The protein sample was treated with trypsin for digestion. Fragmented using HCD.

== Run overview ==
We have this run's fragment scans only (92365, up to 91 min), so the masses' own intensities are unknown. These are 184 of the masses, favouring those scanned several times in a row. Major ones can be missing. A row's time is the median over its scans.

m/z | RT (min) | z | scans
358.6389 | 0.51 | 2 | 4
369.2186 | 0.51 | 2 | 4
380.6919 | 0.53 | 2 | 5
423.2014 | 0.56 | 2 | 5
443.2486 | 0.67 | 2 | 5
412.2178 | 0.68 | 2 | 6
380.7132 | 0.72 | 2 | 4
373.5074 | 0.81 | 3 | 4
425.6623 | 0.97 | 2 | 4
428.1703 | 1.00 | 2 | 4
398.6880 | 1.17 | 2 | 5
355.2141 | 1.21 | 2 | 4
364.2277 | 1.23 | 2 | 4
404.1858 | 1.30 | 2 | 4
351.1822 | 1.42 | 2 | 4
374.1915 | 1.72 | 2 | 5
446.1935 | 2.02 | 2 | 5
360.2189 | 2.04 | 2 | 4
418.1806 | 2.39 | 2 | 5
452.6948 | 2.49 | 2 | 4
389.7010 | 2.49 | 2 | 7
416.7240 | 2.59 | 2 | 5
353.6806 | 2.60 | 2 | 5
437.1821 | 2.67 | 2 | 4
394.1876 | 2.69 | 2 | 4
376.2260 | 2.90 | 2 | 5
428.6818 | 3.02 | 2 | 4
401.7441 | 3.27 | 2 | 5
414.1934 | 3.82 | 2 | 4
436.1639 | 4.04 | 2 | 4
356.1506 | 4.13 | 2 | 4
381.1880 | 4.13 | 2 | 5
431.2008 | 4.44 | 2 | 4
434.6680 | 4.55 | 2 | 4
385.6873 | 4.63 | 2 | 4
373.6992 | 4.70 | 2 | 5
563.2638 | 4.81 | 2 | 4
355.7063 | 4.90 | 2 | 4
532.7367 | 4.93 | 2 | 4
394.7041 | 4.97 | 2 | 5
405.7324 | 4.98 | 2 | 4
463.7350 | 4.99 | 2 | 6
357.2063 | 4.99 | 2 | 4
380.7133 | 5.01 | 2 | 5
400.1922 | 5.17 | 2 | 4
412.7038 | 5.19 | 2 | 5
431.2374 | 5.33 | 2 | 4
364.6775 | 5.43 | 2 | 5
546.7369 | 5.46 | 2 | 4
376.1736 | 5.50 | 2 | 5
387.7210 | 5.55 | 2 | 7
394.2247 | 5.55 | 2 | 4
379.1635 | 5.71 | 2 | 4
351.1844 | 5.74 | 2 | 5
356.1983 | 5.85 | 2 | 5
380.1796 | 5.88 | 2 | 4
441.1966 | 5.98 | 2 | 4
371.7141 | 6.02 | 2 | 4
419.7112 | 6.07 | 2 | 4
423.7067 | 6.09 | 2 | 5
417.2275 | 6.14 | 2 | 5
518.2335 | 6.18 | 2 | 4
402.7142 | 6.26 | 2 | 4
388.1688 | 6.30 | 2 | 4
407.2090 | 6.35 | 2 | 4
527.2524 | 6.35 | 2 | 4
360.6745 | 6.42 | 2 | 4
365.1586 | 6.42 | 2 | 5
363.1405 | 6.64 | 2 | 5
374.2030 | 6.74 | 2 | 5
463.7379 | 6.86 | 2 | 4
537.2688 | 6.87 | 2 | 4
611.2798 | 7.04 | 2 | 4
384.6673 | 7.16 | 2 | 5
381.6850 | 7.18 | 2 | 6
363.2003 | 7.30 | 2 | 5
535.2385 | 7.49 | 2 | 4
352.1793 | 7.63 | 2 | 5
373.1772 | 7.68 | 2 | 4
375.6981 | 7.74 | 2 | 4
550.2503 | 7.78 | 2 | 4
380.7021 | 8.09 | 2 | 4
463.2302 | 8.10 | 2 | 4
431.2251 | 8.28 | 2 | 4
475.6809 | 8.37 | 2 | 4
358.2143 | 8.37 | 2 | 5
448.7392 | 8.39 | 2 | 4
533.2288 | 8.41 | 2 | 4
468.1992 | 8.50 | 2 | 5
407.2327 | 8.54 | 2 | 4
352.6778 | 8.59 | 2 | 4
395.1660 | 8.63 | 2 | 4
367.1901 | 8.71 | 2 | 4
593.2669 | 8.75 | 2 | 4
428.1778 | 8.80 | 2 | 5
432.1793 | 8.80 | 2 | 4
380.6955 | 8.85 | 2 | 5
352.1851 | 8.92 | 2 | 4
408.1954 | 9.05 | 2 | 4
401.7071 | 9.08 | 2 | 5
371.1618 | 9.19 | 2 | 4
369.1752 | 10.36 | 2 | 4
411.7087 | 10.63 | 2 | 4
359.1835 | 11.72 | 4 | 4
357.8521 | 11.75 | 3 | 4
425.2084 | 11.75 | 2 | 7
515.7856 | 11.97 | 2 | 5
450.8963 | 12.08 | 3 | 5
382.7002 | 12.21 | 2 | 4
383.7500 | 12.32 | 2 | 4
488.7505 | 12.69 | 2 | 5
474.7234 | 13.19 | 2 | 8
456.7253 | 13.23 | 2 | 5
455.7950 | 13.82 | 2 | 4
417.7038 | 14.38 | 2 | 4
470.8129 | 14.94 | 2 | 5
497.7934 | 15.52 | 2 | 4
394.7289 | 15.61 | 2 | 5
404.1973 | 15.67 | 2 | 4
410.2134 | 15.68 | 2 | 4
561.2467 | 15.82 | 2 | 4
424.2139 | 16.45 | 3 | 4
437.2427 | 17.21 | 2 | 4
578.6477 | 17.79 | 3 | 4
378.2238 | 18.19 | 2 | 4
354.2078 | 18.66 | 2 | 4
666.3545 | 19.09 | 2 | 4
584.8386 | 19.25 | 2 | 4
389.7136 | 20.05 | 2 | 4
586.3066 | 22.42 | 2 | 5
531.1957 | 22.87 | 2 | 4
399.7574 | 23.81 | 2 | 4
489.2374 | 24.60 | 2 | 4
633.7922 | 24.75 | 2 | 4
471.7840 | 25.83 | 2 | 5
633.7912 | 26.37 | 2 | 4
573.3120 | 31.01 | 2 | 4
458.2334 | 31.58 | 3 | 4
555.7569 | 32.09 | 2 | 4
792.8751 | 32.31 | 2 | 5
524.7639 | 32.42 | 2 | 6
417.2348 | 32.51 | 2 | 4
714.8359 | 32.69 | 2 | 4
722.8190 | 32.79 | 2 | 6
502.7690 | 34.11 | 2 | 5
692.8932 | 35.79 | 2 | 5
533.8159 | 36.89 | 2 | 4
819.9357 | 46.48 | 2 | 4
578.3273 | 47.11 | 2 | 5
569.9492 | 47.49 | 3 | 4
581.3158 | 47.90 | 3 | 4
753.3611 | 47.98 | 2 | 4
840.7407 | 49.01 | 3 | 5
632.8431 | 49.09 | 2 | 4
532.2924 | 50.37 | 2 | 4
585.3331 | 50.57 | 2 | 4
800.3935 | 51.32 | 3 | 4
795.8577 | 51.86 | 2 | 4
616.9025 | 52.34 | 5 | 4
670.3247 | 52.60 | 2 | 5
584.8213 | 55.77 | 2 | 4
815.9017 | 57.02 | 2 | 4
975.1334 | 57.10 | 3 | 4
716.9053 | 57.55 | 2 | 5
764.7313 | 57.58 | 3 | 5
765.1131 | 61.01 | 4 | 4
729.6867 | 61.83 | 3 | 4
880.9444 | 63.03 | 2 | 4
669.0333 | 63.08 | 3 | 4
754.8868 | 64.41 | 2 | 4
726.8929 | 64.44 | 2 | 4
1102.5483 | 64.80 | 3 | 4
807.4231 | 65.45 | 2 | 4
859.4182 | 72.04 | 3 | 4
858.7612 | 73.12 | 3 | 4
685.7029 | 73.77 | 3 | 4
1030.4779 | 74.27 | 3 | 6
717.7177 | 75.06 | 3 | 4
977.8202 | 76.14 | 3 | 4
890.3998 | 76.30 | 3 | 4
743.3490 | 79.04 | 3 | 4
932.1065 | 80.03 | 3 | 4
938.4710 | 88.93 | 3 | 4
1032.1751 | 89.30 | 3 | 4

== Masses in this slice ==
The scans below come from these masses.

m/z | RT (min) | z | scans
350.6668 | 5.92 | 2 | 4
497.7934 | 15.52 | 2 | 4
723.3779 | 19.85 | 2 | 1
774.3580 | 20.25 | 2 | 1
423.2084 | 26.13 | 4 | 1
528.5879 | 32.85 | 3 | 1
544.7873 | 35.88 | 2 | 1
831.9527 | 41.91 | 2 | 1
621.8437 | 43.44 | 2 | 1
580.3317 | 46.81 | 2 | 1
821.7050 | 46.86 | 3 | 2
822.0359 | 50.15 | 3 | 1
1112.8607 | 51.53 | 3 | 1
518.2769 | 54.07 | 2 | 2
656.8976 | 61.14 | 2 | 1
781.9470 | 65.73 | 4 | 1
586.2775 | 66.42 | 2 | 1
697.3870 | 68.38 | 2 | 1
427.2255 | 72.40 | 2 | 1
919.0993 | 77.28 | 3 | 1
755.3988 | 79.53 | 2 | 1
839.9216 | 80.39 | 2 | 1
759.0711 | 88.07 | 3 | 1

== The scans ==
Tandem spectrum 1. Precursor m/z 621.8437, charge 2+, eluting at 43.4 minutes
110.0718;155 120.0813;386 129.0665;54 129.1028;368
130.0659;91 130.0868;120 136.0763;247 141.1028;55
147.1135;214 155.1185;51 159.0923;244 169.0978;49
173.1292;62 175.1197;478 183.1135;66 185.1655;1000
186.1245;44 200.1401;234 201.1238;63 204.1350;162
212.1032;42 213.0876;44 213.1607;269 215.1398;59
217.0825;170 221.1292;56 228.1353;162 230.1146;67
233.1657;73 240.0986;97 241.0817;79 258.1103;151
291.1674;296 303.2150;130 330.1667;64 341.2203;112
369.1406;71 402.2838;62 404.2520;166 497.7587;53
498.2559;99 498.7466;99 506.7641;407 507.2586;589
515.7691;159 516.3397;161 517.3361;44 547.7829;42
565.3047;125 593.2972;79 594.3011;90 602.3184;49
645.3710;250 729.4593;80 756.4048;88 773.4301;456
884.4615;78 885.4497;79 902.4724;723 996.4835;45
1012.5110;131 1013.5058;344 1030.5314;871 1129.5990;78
Best match: LVQEQENVKR - high
Assignments: 175.1197 -> y1 +R | 303.2150 -> y2 +K | 402.2838 -> y3 +V | 645.3710 -> y5 +EN | 773.4301 -> y6 +Q | 902.4724 -> y7 +E | 1030.5314 -> y8 +Q | 515.7691 -> y8^2+ | 1129.5990 -> y9 +V | 565.3047 -> y9^2+ | 213.1607 -> b2 +LV | 341.2203 -> b3 +Q | 756.4048 -> y6-NH3 | 884.4615 -> y7-H2O | 885.4497 -> y7-NH3 | 1013.5058 -> y8-NH3 | 506.7641 -> y8-H2O^2+ | 507.2586 -> y8-NH3^2+ | 185.1655 -> a2 | 200.1401 -> internal-VQ-CO | 228.1353 -> internal-VQ | 230.1146 -> internal-QE-CO | 240.0986 -> internal-QE-H2O | 258.1103 -> internal-QE

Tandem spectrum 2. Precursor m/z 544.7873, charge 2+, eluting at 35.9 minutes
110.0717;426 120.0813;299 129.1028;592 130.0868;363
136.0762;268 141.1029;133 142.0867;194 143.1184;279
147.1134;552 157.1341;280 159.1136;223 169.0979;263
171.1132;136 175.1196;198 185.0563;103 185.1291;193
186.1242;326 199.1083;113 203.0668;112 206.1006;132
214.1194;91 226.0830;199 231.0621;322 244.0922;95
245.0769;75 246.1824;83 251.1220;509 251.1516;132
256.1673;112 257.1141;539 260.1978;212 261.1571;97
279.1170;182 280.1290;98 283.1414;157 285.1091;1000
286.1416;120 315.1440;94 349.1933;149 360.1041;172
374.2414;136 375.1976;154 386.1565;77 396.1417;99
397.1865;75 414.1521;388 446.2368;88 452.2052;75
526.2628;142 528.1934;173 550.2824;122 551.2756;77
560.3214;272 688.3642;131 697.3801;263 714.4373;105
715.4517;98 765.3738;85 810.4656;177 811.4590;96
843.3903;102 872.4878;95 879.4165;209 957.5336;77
Best match: MFLHWGAVK - high
Assignments: 147.1134 -> y1 +K | 246.1824 -> y2 +V | 374.2414 -> y4 +GA | 560.3214 -> y5 +W | 697.3801 -> y6 +H | 349.1933 -> y6^2+ | 810.4656 -> y7 +L | 957.5336 -> y8 +F | 279.1170 -> b2 +MF | 129.1028 -> y1-H2O | 130.0868 -> y1-NH3 | 251.1220 -> a2 | 315.1440 -> internal-WGA | 452.2052 -> internal-HWGA | 110.0717 -> immonium H | 120.0813 -> immonium F

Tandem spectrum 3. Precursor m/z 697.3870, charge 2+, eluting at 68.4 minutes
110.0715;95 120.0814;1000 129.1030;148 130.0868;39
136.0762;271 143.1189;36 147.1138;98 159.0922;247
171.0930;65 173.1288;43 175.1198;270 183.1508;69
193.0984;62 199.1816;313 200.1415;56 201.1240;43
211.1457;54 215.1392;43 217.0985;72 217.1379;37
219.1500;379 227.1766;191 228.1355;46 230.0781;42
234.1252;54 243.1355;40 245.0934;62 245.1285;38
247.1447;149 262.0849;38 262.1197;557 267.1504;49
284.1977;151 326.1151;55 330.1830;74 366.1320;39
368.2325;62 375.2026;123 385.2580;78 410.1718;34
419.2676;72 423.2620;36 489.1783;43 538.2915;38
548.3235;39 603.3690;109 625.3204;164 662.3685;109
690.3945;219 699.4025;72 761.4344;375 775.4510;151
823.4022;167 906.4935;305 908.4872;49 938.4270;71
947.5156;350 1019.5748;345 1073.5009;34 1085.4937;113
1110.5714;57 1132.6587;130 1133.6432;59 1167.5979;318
Best match: FNILMINYPIR - high
Assignments: 175.1198 -> y1 +R | 385.2580 -> y3 +PI | 548.3235 -> y4 +Y | 662.3685 -> y5 +N | 775.4510 -> y6 +I | 906.4935 -> y7 +M | 1019.5748 -> y8 +L | 1132.6587 -> y9 +I | 262.1197 -> b2 +FN | 375.2026 -> b3 +I | 368.2325 -> y3-NH3 | 245.0934 -> b2-NH3 | 234.1252 -> a2 | 183.1508 -> internal-PI-CO | 199.1816 -> internal-IL-CO | 200.1415 -> internal-NI-CO | 211.1457 -> internal-PI | 227.1766 -> internal-IL | 228.1355 -> internal-NI | 120.0814 -> immonium F | 136.0762 -> immonium Y

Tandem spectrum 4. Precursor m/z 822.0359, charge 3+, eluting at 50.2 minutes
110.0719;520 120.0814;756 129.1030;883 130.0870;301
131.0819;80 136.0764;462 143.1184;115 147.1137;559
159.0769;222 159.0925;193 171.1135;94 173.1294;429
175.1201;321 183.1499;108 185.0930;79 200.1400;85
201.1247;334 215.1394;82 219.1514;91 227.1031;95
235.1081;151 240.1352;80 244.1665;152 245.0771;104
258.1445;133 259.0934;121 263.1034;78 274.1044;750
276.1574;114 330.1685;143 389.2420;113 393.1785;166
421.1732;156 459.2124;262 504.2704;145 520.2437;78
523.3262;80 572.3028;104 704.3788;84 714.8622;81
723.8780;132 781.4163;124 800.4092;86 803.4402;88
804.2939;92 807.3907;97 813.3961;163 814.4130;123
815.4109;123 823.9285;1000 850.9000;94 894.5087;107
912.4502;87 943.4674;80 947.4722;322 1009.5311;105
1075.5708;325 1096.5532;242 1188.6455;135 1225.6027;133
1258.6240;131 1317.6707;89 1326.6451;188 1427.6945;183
Best match: TGDFVDESN(deam)ATTESDIEETFKK - fairly high
Assignments: 147.1137 -> y1 +K | 523.3262 -> y4 +TFK | 781.4163 -> y6 +EE | 894.5087 -> y7 +I | 1009.5311 -> y8 +D | 1096.5532 -> y9 +S | 1225.6027 -> y10 +E | 1326.6451 -> y11 +T | 1427.6945 -> y12 +T | 807.3907 -> y14^2+ +N(deam)A | 850.9000 -> y15^2+ +S | 159.0769 -> b2 +TG | 274.1044 -> b3 +D | 421.1732 -> b4 +F | 520.2437 -> b5 +V | 129.1030 -> y1-H2O | 130.0870 -> y1-NH3 | 131.0819 -> a2 | 393.1785 -> a4 | 120.0814 -> immonium F

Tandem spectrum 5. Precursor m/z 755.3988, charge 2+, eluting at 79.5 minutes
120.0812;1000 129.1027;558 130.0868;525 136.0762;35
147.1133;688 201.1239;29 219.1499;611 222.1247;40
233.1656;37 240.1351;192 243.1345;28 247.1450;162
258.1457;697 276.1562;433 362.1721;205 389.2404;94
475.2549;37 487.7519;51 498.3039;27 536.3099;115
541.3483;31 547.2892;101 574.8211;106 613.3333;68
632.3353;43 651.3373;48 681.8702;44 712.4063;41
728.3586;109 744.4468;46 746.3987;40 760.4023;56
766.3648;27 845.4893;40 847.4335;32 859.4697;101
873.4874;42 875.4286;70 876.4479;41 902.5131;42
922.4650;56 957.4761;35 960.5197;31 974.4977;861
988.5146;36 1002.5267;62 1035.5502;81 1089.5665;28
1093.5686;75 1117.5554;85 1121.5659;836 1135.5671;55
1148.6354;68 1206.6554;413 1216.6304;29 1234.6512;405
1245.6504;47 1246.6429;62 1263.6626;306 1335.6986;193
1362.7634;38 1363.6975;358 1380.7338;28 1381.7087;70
Best match: FVDLLRDDFIEK - high
Assignments: 147.1133 -> y1 +K | 276.1562 -> y2 +E | 389.2404 -> y3 +I | 536.3099 -> y4 +F | 651.3373 -> y5 +D | 766.3648 -> y6 +D | 922.4650 -> y7 +R | 1035.5502 -> y8 +L | 1148.6354 -> y9 +L | 574.8211 -> y9^2+ | 1263.6626 -> y10 +D | 632.3353 -> y10^2+ | 681.8702 -> y11^2+ +V | 247.1450 -> b2 +FV | 362.1721 -> b3 +D | 475.2549 -> b4 +L | 744.4468 -> b6 +LR | 859.4697 -> b7 +D | 974.4977 -> b8 +D | 487.7519 -> b8^2+ | 1121.5659 -> b9 +F | 1234.6512 -> b10 +I | 1363.6975 -> b11 +E | 129.1027 -> y1-H2O | 130.0868 -> y1-NH3 | 258.1457 -> y2-H2O | 1245.6504 -> y10-H2O | 1246.6429 -> y10-NH3 | 957.4761 -> b8-NH3 | 1216.6304 -> b10-H2O | 219.1499 -> a2 | 1093.5686 -> a9 | 1206.6554 -> a10 | 1335.6986 -> a11 | 746.3987 -> precursor-H2O^2+ | 243.1345 -> internal-IE | 498.3039 -> internal-DLLR | 120.0812 -> immonium F

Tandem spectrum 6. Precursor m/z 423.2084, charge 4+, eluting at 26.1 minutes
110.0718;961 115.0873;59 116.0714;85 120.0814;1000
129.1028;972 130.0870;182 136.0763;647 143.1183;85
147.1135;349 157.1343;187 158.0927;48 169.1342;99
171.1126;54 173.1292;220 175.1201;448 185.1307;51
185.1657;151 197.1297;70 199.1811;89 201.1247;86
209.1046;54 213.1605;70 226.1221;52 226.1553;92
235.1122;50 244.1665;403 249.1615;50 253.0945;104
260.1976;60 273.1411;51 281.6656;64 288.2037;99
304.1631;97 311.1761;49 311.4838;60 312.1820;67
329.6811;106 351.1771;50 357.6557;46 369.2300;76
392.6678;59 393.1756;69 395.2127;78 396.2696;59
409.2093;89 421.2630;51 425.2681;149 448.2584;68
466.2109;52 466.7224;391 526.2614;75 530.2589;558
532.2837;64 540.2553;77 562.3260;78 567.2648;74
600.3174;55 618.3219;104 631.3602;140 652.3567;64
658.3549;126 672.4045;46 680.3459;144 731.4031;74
Best match: GRHDTIHDFYGFPK - high
Assignments: 147.1135 -> y1 +K | 244.1665 -> y2 +P | 448.2584 -> y4 +GF | 567.2648 -> b5 | 680.3459 -> b6 +I | 409.2093 -> b7^2+ +H | 273.1411 -> b7^3+ | 466.7224 -> b8^2+ +D | 311.4838 -> b8^3+ | 540.2553 -> b9^2+ +F | 129.1028 -> y1-H2O | 130.0870 -> y1-NH3 | 226.1553 -> y2-H2O | 652.3567 -> a6 | 253.0945 -> internal-HD | 110.0718 -> immonium H | 120.0814 -> immonium F | 136.0763 -> immonium Y

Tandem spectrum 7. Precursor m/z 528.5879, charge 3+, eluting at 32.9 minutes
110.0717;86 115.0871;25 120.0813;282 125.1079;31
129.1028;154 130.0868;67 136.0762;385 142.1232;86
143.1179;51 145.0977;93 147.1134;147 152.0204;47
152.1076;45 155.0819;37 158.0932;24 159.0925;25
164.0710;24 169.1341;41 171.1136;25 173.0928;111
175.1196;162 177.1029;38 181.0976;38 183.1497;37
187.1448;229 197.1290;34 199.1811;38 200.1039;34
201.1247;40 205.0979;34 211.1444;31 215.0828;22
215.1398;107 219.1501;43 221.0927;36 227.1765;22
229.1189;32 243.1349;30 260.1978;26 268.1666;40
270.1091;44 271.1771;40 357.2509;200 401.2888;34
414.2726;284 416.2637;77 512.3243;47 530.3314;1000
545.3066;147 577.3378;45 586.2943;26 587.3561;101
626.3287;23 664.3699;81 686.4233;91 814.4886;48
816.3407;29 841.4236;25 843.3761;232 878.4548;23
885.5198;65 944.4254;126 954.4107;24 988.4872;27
Best match: YGFVEFNTHAAAEK - fairly high
Assignments: 147.1134 -> y1 +K | 626.3287 -> y6 | 841.4236 -> y8 +NT | 988.4872 -> y9 +F | 221.0927 -> b2 +YG | 129.1028 -> y1-H2O | 130.0868 -> y1-NH3 | 110.0717 -> immonium H | 120.0813 -> immonium F | 136.0762 -> immonium Y

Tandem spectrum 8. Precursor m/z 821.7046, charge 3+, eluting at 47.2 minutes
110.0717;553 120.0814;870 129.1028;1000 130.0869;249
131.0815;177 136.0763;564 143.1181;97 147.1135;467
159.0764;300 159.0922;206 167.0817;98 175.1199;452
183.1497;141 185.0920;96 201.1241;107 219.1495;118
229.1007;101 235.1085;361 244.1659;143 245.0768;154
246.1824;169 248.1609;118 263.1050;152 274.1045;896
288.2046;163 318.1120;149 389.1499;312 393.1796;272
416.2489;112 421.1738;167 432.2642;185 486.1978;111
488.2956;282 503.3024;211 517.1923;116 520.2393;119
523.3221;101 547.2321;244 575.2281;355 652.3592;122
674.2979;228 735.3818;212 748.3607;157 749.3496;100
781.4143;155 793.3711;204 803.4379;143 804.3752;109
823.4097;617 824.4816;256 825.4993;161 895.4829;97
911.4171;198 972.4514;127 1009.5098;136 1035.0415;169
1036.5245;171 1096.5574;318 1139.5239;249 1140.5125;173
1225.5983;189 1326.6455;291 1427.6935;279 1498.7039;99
Against scan 4, the neutral mass is about 0.99 Da lighter. Shared peaks include that scan's y1, y4, y6, y8, y9, y10, y11 and y12.
Best match: TGDFVDESNATTESDIEETFKK - high
Assignments: 147.1135 -> y1 +K | 523.3221 -> y4 +TFK | 652.3592 -> y5 +E | 781.4143 -> y6 +E | 1009.5098 -> y8 +DI | 1096.5574 -> y9 +S | 1225.5983 -> y10 +E | 1326.6455 -> y11 +T | 1427.6935 -> y12 +T | 972.4514 -> y17^2+ | 159.0764 -> b2 +TG | 274.1045 -> b3 +D | 421.1738 -> b4 +F | 520.2393 -> b5 +V | 129.1028 -> y1-H2O | 130.0869 -> y1-NH3 | 131.0815 -> a2 | 393.1796 -> a4 | 120.0814 -> immonium F

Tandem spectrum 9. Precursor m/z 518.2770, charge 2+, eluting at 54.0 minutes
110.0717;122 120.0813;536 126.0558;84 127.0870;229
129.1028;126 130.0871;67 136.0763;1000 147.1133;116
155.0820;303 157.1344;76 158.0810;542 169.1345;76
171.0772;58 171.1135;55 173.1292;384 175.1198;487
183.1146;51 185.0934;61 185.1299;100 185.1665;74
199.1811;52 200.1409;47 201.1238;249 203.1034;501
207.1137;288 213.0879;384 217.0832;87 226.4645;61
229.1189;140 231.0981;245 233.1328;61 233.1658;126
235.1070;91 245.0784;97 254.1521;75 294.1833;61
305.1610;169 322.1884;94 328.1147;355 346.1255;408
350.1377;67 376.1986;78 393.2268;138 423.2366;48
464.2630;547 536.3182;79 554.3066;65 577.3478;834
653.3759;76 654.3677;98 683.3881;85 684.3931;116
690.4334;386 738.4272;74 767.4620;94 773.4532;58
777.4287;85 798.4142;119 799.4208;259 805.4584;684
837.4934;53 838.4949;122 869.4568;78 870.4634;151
Best match: ETDIISVMK - low
Assignments: 147.1133 -> y1 +K | 464.2630 -> y4 +SVM | 577.3478 -> y5 +I | 690.4334 -> y6 +I | 805.4584 -> y7 +D | 231.0981 -> b2 +ET | 346.1255 -> b3 +D | 129.1028 -> y1-H2O | 130.0871 -> y1-NH3 | 213.0879 -> b2-H2O | 328.1147 -> b3-H2O | 203.1034 -> a2
Likely also present: YADFLTFR/2 at m/z 516.76, with 175.1198 -> y1 | 322.1884 -> y2 | 350.1377 -> b3 | 423.2366 -> y3 | 683.3881 -> y5 | 869.4568 -> y7

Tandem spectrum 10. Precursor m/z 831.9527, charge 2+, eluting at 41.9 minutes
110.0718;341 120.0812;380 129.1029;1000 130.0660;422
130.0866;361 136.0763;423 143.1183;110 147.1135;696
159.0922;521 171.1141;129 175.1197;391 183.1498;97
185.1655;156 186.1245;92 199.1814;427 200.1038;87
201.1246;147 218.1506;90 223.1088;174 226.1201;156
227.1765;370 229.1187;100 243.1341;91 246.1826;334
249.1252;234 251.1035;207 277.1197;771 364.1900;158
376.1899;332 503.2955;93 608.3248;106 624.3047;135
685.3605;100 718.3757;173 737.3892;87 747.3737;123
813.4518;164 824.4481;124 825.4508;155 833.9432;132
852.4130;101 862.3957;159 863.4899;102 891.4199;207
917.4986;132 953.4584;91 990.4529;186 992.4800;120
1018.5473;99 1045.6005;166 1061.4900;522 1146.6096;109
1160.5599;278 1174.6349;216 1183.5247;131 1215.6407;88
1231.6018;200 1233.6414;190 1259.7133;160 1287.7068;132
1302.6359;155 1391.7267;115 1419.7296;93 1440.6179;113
Best match: FEVIEKDENLSIVK - high
Assignments: 147.1135 -> y1 +K | 246.1826 -> y2 +V | 917.4986 -> y8 | 1045.6005 -> y9 +K | 1174.6349 -> y10 +E | 277.1197 -> b2 +FE | 376.1899 -> b3 +V | 129.1029 -> y1-H2O | 130.0866 -> y1-NH3 | 249.1252 -> a2 | 120.0812 -> immonium F

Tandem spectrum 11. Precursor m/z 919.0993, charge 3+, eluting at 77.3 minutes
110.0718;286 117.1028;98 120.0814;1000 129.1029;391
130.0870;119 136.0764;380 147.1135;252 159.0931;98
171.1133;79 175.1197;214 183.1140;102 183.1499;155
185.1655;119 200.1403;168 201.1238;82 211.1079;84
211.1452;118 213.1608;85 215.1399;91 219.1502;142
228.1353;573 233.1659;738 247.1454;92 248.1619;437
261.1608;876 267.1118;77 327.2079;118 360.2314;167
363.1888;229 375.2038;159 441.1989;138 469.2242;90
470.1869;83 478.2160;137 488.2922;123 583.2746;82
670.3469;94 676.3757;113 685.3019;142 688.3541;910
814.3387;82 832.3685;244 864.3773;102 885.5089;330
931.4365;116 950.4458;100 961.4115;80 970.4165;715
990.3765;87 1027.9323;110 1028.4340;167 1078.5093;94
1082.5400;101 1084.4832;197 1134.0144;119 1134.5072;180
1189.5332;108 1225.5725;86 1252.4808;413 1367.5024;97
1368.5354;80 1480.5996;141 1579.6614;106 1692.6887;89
Best match: LFVQVIDPDDEDRFDFDPLDDTK as its M+1 isotope - high
Assignments: 147.1135 -> y1 +K | 248.1619 -> y2 +T | 363.1888 -> y3 +D | 478.2160 -> y4 +D | 688.3541 -> y6 +PL | 950.4458 -> y8 +FD | 864.3773 -> y14^2+ | 970.4165 -> y16^2+ +PD | 1027.9323 -> y17^2+ +D | 1084.4832 -> y18^2+ +I | 1134.0144 -> y19^2+ +V | 261.1608 -> b2 +LF | 360.2314 -> b3 +V | 488.2922 -> b4 +Q | 129.1029 -> y1-H2O | 130.0870 -> y1-NH3 | 670.3469 -> y6-H2O | 961.4115 -> y16-H2O^2+ | 1189.5332 -> y20-NH3^2+ | 233.1659 -> a2 | 183.1499 -> internal-PL-CO | 185.1655 -> internal-VI-CO | 200.1403 -> internal-VQ-CO | 211.1452 -> internal-PL | 213.1608 -> internal-VI | 219.1502 -> internal-FV-CO | 228.1353 -> internal-VQ | 247.1454 -> internal-FV | 375.2038 -> internal-FVQ | 441.1989 -> internal-IDPD | 120.0814 -> immonium F | 1028.4340 -> y17^2+ iso1 | 1134.5072 -> y19^2+ iso1

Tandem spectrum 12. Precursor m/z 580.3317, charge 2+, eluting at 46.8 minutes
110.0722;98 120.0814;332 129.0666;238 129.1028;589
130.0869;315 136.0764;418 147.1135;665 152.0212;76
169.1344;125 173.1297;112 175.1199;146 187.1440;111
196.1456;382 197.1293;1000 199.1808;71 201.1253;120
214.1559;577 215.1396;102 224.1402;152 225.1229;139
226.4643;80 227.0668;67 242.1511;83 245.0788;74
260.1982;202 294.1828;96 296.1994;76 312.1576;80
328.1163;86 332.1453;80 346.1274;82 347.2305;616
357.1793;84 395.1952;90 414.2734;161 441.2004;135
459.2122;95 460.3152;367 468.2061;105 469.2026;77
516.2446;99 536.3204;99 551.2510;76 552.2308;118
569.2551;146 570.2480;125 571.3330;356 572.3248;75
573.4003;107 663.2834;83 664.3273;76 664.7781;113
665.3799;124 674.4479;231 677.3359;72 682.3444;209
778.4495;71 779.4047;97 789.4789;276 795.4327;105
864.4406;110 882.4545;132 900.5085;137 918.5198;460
Best match: QIEDTIISLK - high
Assignments: 147.1135 -> y1 +K | 260.1982 -> y2 +L | 347.2305 -> y3 +S | 460.3152 -> y4 +I | 573.4003 -> y5 +I | 674.4479 -> y6 +T | 789.4789 -> y7 +D | 918.5198 -> y8 +E | 242.1511 -> b2 +QI | 129.1028 -> y1-H2O | 130.0869 -> y1-NH3 | 900.5085 -> y8-H2O | 224.1402 -> b2-H2O | 225.1229 -> b2-NH3 | 468.2061 -> b4-H2O | 569.2551 -> b5-H2O | 570.2480 -> b5-NH3 | 682.3444 -> b6-H2O | 795.4327 -> b7-H2O | 882.4545 -> b8-H2O | 214.1559 -> a2 | 571.3330 -> precursor-H2O^2+ | 173.1297 -> internal-IS-CO | 187.1440 -> internal-TI-CO | 197.1293 -> internal-TI-H2O | 201.1253 -> internal-IS | 215.1396 -> internal-TI | 227.0668 -> internal-ED-H2O | 245.0788 -> internal-ED | 328.1163 -> internal-EDT-H2O | 346.1274 -> internal-EDT | 459.2122 -> internal-IEDT

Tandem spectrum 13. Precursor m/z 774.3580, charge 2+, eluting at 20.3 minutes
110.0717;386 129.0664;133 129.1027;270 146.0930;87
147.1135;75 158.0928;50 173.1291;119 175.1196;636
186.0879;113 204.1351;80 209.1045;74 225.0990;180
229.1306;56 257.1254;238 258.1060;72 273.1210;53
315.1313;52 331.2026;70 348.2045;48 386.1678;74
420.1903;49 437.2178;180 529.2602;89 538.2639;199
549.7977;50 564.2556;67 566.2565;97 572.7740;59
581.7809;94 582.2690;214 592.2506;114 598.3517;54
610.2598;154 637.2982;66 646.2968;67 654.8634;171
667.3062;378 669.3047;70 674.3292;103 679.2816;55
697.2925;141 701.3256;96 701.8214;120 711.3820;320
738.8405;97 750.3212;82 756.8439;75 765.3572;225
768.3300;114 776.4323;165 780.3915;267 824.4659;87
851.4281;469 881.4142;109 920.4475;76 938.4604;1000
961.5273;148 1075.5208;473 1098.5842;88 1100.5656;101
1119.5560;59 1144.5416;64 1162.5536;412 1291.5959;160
Best match: AGQESHSAITEFDR - high
Assignments: 175.1196 -> y1 +R | 437.2178 -> y3 +FD | 566.2565 -> y4 +E | 667.3062 -> y5 +T | 780.3915 -> y6 +I | 851.4281 -> y7 +A | 938.4604 -> y8 +S | 1075.5208 -> y9 +H | 538.2639 -> y9^2+ | 1162.5536 -> y10 +S | 581.7809 -> y10^2+ | 1291.5959 -> y11 +E | 646.2968 -> y11^2+ | 738.8405 -> y13^2+ +GQ | 129.0664 -> b2 +AG | 257.1254 -> b3 +Q | 386.1678 -> b4 +E | 610.2598 -> b6 +SH | 697.2925 -> b7 +S | 768.3300 -> b8 +A | 881.4142 -> b9 +I | 158.0928 -> y1-NH3 | 273.1210 -> y2-NH3 | 420.1903 -> y3-NH3 | 920.4475 -> y8-H2O | 529.2602 -> y9-H2O^2+ | 1144.5416 -> y10-H2O | 572.7740 -> y10-H2O^2+ | 637.2982 -> y11-H2O^2+ | 701.3256 -> y12-H2O^2+ | 701.8214 -> y12-NH3^2+ | 592.2506 -> b6-H2O | 679.2816 -> b7-H2O | 750.3212 -> b8-H2O | 229.1306 -> a3 | 582.2690 -> a6 | 765.3572 -> precursor-H2O^2+ | 186.0879 -> internal-GQ | 225.0990 -> internal-SH | 315.1313 -> internal-GQE | 110.0717 -> immonium H

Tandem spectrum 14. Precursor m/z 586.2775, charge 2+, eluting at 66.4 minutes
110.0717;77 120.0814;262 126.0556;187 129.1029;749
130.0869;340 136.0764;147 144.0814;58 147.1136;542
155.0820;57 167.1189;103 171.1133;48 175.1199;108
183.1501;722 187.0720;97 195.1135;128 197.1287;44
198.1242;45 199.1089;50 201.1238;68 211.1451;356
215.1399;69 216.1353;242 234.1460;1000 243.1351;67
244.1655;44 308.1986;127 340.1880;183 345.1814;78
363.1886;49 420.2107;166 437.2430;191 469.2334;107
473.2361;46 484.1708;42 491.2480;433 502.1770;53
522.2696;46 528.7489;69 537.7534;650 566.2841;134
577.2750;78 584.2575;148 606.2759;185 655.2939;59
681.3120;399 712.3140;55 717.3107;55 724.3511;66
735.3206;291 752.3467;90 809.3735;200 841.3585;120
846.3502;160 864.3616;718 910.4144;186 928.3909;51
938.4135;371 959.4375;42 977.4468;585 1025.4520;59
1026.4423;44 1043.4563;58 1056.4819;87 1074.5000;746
Best match: PPLEEDAGESK - high
Assignments: 147.1136 -> y1 +K | 234.1460 -> y2 +S | 363.1886 -> y3 +E | 420.2107 -> y4 +G | 491.2480 -> y5 +A | 606.2759 -> y6 +D | 735.3206 -> y7 +E | 864.3616 -> y8 +E | 977.4468 -> y9 +L | 1074.5000 -> y10 +P | 537.7534 -> y10^2+ | 195.1135 -> b2 +PP | 308.1986 -> b3 +L | 437.2430 -> b4 +E | 566.2841 -> b5 +E | 681.3120 -> b6 +D | 752.3467 -> b7 +A | 809.3735 -> b8 +G | 938.4135 -> b9 +E | 1025.4520 -> b10 +S | 129.1029 -> y1-H2O | 130.0869 -> y1-NH3 | 216.1353 -> y2-H2O | 345.1814 -> y3-H2O | 473.2361 -> y5-H2O | 717.3107 -> y7-H2O | 846.3502 -> y8-H2O | 959.4375 -> y9-H2O | 1056.4819 -> y10-H2O | 528.7489 -> y10-H2O^2+ | 167.1189 -> a2 | 724.3511 -> a7 | 910.4144 -> a9 | 577.2750 -> precursor-H2O^2+ | 183.1501 -> internal-PL-CO | 187.0720 -> internal-DA | 211.1451 -> internal-PL | 215.1399 -> internal-LE-CO | 243.1351 -> internal-LE | 340.1880 -> internal-PLE | 469.2334 -> internal-PLEE | 584.2575 -> internal-PLEED | 655.2939 -> internal-PLEEDA

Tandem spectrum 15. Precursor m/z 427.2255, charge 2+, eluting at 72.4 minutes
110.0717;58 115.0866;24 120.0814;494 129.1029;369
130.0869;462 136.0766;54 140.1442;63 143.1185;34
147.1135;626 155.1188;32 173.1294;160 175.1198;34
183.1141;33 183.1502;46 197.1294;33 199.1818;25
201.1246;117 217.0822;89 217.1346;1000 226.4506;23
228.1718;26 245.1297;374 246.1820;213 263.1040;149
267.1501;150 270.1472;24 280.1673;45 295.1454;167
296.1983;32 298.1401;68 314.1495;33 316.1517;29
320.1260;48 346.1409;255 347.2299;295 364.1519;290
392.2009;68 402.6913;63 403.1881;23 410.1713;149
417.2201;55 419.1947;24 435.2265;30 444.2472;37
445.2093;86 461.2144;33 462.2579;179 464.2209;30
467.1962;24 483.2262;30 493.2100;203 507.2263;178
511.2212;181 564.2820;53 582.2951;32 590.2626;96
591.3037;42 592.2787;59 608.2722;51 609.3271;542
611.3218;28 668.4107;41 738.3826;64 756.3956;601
Best match: PFFDTVK - high
Assignments: 147.1135 -> y1 +K | 246.1820 -> y2 +V | 347.2299 -> y3 +T | 462.2579 -> y4 +D | 609.3271 -> y5 +F | 756.3956 -> y6 +F | 245.1297 -> b2 +PF | 392.2009 -> b3 +F | 507.2263 -> b4 +D | 608.2722 -> b5 +T | 129.1029 -> y1-H2O | 130.0869 -> y1-NH3 | 228.1718 -> y2-H2O | 444.2472 -> y4-H2O | 738.3826 -> y6-H2O | 590.2626 -> b5-H2O | 217.1346 -> a2 | 173.1294 -> internal-TV-CO | 183.1141 -> internal-TV-H2O | 201.1246 -> internal-TV | 217.0822 -> internal-DT | 263.1040 -> internal-FD | 267.1501 -> internal-FF-CO | 295.1454 -> internal-FF | 298.1401 -> internal-DTV-H2O | 316.1517 -> internal-DTV | 346.1409 -> internal-FDT-H2O | 364.1519 -> internal-FDT | 410.1713 -> internal-FFD | 511.2212 -> internal-FFDT | 120.0814 -> immonium F

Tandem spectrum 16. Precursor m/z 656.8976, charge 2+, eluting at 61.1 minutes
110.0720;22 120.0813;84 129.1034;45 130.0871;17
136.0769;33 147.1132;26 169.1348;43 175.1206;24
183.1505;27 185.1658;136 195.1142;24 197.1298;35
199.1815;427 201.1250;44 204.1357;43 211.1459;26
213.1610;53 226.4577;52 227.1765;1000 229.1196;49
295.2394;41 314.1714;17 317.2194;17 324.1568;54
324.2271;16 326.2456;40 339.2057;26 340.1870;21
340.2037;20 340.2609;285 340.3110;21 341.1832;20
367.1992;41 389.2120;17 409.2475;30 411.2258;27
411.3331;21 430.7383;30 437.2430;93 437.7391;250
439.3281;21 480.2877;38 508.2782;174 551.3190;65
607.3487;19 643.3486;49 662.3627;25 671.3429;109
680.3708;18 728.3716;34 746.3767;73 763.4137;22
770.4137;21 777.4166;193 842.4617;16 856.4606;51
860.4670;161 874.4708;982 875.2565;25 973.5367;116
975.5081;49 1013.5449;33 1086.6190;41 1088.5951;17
Best match: LLIVPPELAYGK - high
Assignments: 147.1132 -> y1 +K | 204.1357 -> y2 +G | 367.1992 -> y3 +Y | 551.3190 -> y5 +LA | 680.3708 -> y6 +E | 777.4166 -> y7 +P | 389.2120 -> y7^2+ | 874.4708 -> y8 +P | 437.7391 -> y8^2+ | 973.5367 -> y9 +V | 1086.6190 -> y10 +I | 227.1765 -> b2 +LL | 340.2609 -> b3 +I | 439.3281 -> b4 +V | 129.1034 -> y1-H2O | 130.0871 -> y1-NH3 | 856.4606 -> y8-H2O | 199.1815 -> a2 | 411.3331 -> a4 | 169.1348 -> internal-VP-CO | 185.1658 -> internal-IV-CO | 195.1142 -> internal-PP | 197.1298 -> internal-VP | 213.1610 -> internal-IV | 314.1714 -> internal-ELA | 324.1568 -> internal-PPE | 326.2456 -> internal-LIV | 340.1870 -> internal-PEL | 411.2258 -> internal-PELA | 437.2430 -> internal-PPEL | 508.2782 -> internal-PPELA | 671.3429 -> internal-PPELAY | 136.0769 -> immonium Y

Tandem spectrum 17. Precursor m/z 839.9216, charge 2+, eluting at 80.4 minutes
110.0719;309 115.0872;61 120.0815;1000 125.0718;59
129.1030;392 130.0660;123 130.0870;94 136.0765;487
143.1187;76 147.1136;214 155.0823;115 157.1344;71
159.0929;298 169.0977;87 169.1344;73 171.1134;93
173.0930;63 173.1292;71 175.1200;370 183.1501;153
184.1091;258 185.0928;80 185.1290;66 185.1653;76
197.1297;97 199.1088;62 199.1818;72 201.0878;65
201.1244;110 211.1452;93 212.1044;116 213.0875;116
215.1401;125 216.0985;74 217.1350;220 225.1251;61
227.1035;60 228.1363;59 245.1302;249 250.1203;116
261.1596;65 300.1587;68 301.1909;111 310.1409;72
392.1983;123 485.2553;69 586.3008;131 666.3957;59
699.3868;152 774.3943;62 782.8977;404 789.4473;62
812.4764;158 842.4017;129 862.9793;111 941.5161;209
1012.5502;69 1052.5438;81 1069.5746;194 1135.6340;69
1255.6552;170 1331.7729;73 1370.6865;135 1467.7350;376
Best match: NPPDWQEILTYFR - fairly high
Assignments: 175.1200 -> y1 +R | 485.2553 -> y3 +YF | 586.3008 -> y4 +T | 699.3868 -> y5 +L | 812.4764 -> y6 +I | 941.5161 -> y7 +E | 1069.5746 -> y8 +Q | 1255.6552 -> y9 +W | 1370.6865 -> y10 +D | 1467.7350 -> y11 +P | 782.8977 -> y12^2+ +P | 212.1044 -> b2 +NP | 1052.5438 -> y8-NH3 | 184.1091 -> a2 | 185.0928 -> internal-PD-CO | 197.1297 -> internal-LT-H2O | 213.0875 -> internal-PD | 215.1401 -> internal-LT | 310.1409 -> internal-PPD | 120.0815 -> immonium F | 136.0765 -> immonium Y | 159.0929 -> immonium W

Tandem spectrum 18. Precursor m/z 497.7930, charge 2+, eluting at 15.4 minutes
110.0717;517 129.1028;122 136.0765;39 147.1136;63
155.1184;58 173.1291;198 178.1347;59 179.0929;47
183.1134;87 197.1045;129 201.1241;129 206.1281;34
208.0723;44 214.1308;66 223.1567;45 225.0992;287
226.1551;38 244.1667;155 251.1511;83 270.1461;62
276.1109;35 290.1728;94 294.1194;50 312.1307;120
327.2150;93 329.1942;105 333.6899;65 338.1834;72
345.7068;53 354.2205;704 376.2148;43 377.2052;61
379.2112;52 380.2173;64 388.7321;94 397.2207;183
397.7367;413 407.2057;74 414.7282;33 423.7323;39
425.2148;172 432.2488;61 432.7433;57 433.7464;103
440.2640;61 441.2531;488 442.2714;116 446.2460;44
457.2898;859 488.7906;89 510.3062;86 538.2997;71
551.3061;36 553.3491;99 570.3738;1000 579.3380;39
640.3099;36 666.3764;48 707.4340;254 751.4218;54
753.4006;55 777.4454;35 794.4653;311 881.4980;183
Best match: LSSHLGRPK - high
Assignments: 147.1136 -> y1 +K | 244.1667 -> y2 +P | 457.2898 -> y4 +GR | 570.3738 -> y5 +L | 707.4340 -> y6 +H | 354.2205 -> y6^2+ | 794.4653 -> y7 +S | 397.7367 -> y7^2+ | 881.4980 -> y8 +S | 441.2531 -> y8^2+ | 201.1241 -> b2 +LS | 425.2148 -> b4 +SH | 538.2997 -> b5 +L | 751.4218 -> b7 +GR | 376.2148 -> b7^2+ | 129.1028 -> y1-H2O | 226.1551 -> y2-H2O | 440.2640 -> y4-NH3 | 553.3491 -> y5-NH3 | 345.7068 -> y6-NH3^2+ | 777.4454 -> y7-NH3 | 388.7321 -> y7-H2O^2+ | 432.2488 -> y8-H2O^2+ | 432.7433 -> y8-NH3^2+ | 183.1134 -> b2-H2O | 270.1461 -> b3-H2O | 407.2057 -> b4-H2O | 173.1291 -> a2 | 397.2207 -> a4 | 510.3062 -> a5 | 488.7906 -> precursor-H2O^2+ | 197.1045 -> internal-SH-CO | 214.1308 -> internal-GR | 223.1567 -> internal-HL-CO | 225.0992 -> internal-SH | 251.1511 -> internal-HL | 294.1194 -> internal-SSH-H2O | 312.1307 -> internal-SSH | 327.2150 -> internal-LGR | 338.1834 -> internal-SHL | 110.0717 -> immonium H

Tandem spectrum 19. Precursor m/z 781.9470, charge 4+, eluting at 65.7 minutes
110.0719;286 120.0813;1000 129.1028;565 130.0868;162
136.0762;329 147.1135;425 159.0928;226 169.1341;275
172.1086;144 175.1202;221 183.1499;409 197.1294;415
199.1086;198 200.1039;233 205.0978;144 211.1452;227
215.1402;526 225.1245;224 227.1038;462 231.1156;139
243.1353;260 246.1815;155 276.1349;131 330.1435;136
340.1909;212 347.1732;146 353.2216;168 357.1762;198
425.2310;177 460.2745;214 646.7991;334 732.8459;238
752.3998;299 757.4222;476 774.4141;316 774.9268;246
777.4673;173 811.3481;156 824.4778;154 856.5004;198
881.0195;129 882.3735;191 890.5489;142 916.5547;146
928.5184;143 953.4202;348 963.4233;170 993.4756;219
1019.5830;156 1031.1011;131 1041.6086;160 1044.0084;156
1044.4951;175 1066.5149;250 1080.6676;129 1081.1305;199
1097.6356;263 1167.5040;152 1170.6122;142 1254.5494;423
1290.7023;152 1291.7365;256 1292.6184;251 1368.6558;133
Best match: QAIVDKNPVVASAALVSGIHLLQTNPEIVK - fairly high
Assignments: 147.1135 -> y1 +K | 246.1815 -> y2 +V | 928.5184 -> y8 | 1041.6086 -> y9 +L | 1291.7365 -> y11 +HL | 774.9268 -> y14^2+ +SGI | 824.4778 -> y15^2+ +V | 881.0195 -> y16^2+ +L | 1031.1011 -> y20^2+ | 200.1039 -> b2 +QA | 129.1028 -> y1-H2O | 130.0868 -> y1-NH3 | 752.3998 -> b7-NH3 | 425.2310 -> b8-NH3^2+ | 172.1086 -> a2 | 110.0719 -> immonium H

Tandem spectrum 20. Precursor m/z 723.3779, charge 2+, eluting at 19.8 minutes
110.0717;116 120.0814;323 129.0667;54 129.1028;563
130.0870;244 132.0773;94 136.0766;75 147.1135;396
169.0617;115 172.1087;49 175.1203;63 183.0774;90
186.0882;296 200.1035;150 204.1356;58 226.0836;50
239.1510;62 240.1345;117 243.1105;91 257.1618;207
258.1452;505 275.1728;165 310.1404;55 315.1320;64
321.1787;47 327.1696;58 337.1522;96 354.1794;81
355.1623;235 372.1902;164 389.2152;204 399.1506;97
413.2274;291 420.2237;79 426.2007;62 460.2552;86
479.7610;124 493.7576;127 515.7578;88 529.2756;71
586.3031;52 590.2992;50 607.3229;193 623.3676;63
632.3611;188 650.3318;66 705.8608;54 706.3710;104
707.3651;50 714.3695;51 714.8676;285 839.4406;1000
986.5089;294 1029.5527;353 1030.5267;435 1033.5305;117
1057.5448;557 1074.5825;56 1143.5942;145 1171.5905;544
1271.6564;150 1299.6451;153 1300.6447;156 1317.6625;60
Best match: AQGRPLTDFANQK - high
Assignments: 147.1135 -> y1 +K | 275.1728 -> y2 +Q | 389.2152 -> y3 +N | 460.2552 -> y4 +A | 607.3229 -> y5 +F | 1033.5305 -> y9 | 200.1035 -> b2 +AQ | 413.2274 -> b4 +GR | 623.3676 -> b6 +PL | 839.4406 -> b8 +TD | 420.2237 -> b8^2+ | 986.5089 -> b9 +F | 493.7576 -> b9^2+ | 1057.5448 -> b10 +A | 529.2756 -> b10^2+ | 1171.5905 -> b11 +N | 586.3031 -> b11^2+ | 1299.6451 -> b12 +Q | 650.3318 -> b12^2+ | 129.1028 -> y1-H2O | 130.0870 -> y1-NH3 | 257.1618 -> y2-H2O | 258.1452 -> y2-NH3 | 372.1902 -> y3-NH3 | 590.2992 -> y5-NH3 | 183.0774 -> b2-NH3 | 172.1087 -> a2 | 1029.5527 -> a10 | 1143.5942 -> a11 | 1271.6564 -> a12 | 714.3695 -> precursor-H2O^2+ | 714.8676 -> precursor-NH3^2+ | 186.0882 -> internal-QG | 243.1105 -> internal-NQ | 120.0814 -> immonium F | 1300.6447 -> b12 iso1

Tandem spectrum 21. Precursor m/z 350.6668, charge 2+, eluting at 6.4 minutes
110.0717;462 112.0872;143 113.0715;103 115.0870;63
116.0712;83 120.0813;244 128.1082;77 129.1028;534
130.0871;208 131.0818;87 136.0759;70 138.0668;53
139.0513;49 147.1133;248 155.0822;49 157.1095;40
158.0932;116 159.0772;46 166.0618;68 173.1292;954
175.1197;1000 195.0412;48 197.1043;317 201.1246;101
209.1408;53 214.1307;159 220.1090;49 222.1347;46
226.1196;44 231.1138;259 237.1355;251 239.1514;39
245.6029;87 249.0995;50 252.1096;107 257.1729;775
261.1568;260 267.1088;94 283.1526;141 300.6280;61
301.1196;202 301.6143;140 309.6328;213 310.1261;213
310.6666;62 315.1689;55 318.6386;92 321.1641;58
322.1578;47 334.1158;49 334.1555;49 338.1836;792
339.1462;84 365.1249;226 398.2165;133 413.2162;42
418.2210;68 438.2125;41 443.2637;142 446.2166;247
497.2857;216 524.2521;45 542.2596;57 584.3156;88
Best match: unassigned

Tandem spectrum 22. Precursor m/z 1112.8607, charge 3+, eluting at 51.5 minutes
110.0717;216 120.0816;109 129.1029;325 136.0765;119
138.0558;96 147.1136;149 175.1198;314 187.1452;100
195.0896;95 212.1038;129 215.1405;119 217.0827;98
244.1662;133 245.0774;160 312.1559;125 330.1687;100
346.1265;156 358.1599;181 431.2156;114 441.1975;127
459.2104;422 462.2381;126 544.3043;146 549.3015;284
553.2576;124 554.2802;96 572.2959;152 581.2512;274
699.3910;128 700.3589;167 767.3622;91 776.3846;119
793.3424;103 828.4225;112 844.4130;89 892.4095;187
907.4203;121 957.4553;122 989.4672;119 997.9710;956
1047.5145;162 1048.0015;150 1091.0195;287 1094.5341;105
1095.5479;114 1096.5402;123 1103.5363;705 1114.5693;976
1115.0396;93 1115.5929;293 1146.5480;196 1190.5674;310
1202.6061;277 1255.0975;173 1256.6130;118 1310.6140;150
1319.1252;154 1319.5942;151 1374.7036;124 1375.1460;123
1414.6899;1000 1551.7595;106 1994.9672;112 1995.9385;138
Best match: LTDELQQEAQSVPNMTHPDVPVGGEDSSTVR - high
Assignments: 175.1198 -> y1 +R | 549.3015 -> y5 | 907.4203 -> y9 | 1103.5363 -> y11 +PV | 1202.6061 -> y12 +V | 1414.6899 -> y14 +PD | 1551.7595 -> y15 +H | 776.3846 -> y15^2+ | 892.4095 -> y17^2+ +MT | 1994.9672 -> y19 +PN | 997.9710 -> y19^2+ | 1047.5145 -> y20^2+ +V | 1091.0195 -> y21^2+ +S | 1190.5674 -> y23^2+ +AQ | 1255.0975 -> y24^2+ +E | 1319.1252 -> y25^2+ +Q | 215.1405 -> b2 +LT | 330.1687 -> b3 +D | 459.2104 -> b4 +E | 572.2959 -> b5 +L | 700.3589 -> b6 +Q | 828.4225 -> b7 +Q | 957.4553 -> b8 +E | 989.4672 -> y10-NH3 | 767.3622 -> y15-H2O^2+ | 1146.5480 -> y22-NH3^2+ | 1310.6140 -> y25-NH3^2+ | 312.1559 -> b3-H2O | 441.1975 -> b4-H2O | 554.2802 -> b5-H2O | 187.1452 -> a2 | 431.2156 -> a4 | 544.3043 -> a5 | 212.1038 -> internal-PN | 217.0827 -> internal-TD | 245.0774 -> internal-DE | 346.1265 -> internal-TDE | 581.2512 -> internal-PNMTH | 110.0717 -> immonium H

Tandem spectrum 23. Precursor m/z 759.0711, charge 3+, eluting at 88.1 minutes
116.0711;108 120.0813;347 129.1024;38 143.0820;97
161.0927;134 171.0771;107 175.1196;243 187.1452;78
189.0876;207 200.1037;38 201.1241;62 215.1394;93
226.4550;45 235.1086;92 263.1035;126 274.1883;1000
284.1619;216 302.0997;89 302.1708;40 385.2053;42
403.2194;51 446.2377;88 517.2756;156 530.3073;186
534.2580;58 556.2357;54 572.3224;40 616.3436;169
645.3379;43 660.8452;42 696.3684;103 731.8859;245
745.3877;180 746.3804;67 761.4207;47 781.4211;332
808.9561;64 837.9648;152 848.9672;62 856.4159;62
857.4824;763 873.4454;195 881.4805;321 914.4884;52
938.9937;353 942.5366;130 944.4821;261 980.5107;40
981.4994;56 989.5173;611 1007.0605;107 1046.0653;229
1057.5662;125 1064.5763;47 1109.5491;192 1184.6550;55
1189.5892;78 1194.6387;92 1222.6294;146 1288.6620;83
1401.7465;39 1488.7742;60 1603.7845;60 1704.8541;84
Best match: LAMMELANMIAVPM(ox)ALTAVIR - very low
Assignments: 175.1196 -> y1 +R | 980.5107 -> y18^2+ | 1046.0653 -> y19^2+ +M | 1189.5892 -> b11 | 1288.6620 -> b12 +V | 1603.7845 -> b15 +PM(ox)A | 856.4159 -> b8-H2O

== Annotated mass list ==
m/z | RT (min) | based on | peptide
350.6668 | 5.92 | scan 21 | unlabelled
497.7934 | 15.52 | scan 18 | LSSHLGRPK
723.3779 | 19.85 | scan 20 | AQGRPLTDFANQK
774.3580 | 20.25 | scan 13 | AGQESHSAITEFDR
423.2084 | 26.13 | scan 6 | GRHDTIHDFYGFPK
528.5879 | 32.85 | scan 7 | YGFVEFNTHAAAEK
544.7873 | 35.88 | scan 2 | MFLHWGAVK
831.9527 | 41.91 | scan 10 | FEVIEKDENLSIVK
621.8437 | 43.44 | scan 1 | LVQEQENVKR
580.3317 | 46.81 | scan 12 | QIEDTIISLK
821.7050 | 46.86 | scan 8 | TGDFVDESNATTESDIEETFKK
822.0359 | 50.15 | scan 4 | TGDFVDESN(deam)ATTESDIEETFKK
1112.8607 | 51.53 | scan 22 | LTDELQQEAQSVPNMTHPDVPVGGEDSSTVR
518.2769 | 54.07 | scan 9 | ETDIISVMK (only a guess)
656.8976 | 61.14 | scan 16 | LLIVPPELAYGK
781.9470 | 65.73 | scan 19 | QAIVDKNPVVASAALVSGIHLLQTNPEIVK
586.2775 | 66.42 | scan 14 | PPLEEDAGESK
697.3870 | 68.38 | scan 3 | FNILMINYPIR
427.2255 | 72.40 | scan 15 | PFFDTVK
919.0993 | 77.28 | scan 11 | LFVQVIDPDDEDRFDFDPLDDTK as its M+1 isotope
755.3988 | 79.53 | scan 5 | FVDLLRDDFIEK
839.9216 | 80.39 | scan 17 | NPPDWQEILTYFR
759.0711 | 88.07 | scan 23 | LAMMELANMIAVPM(ox)ALTAVIR (only a guess)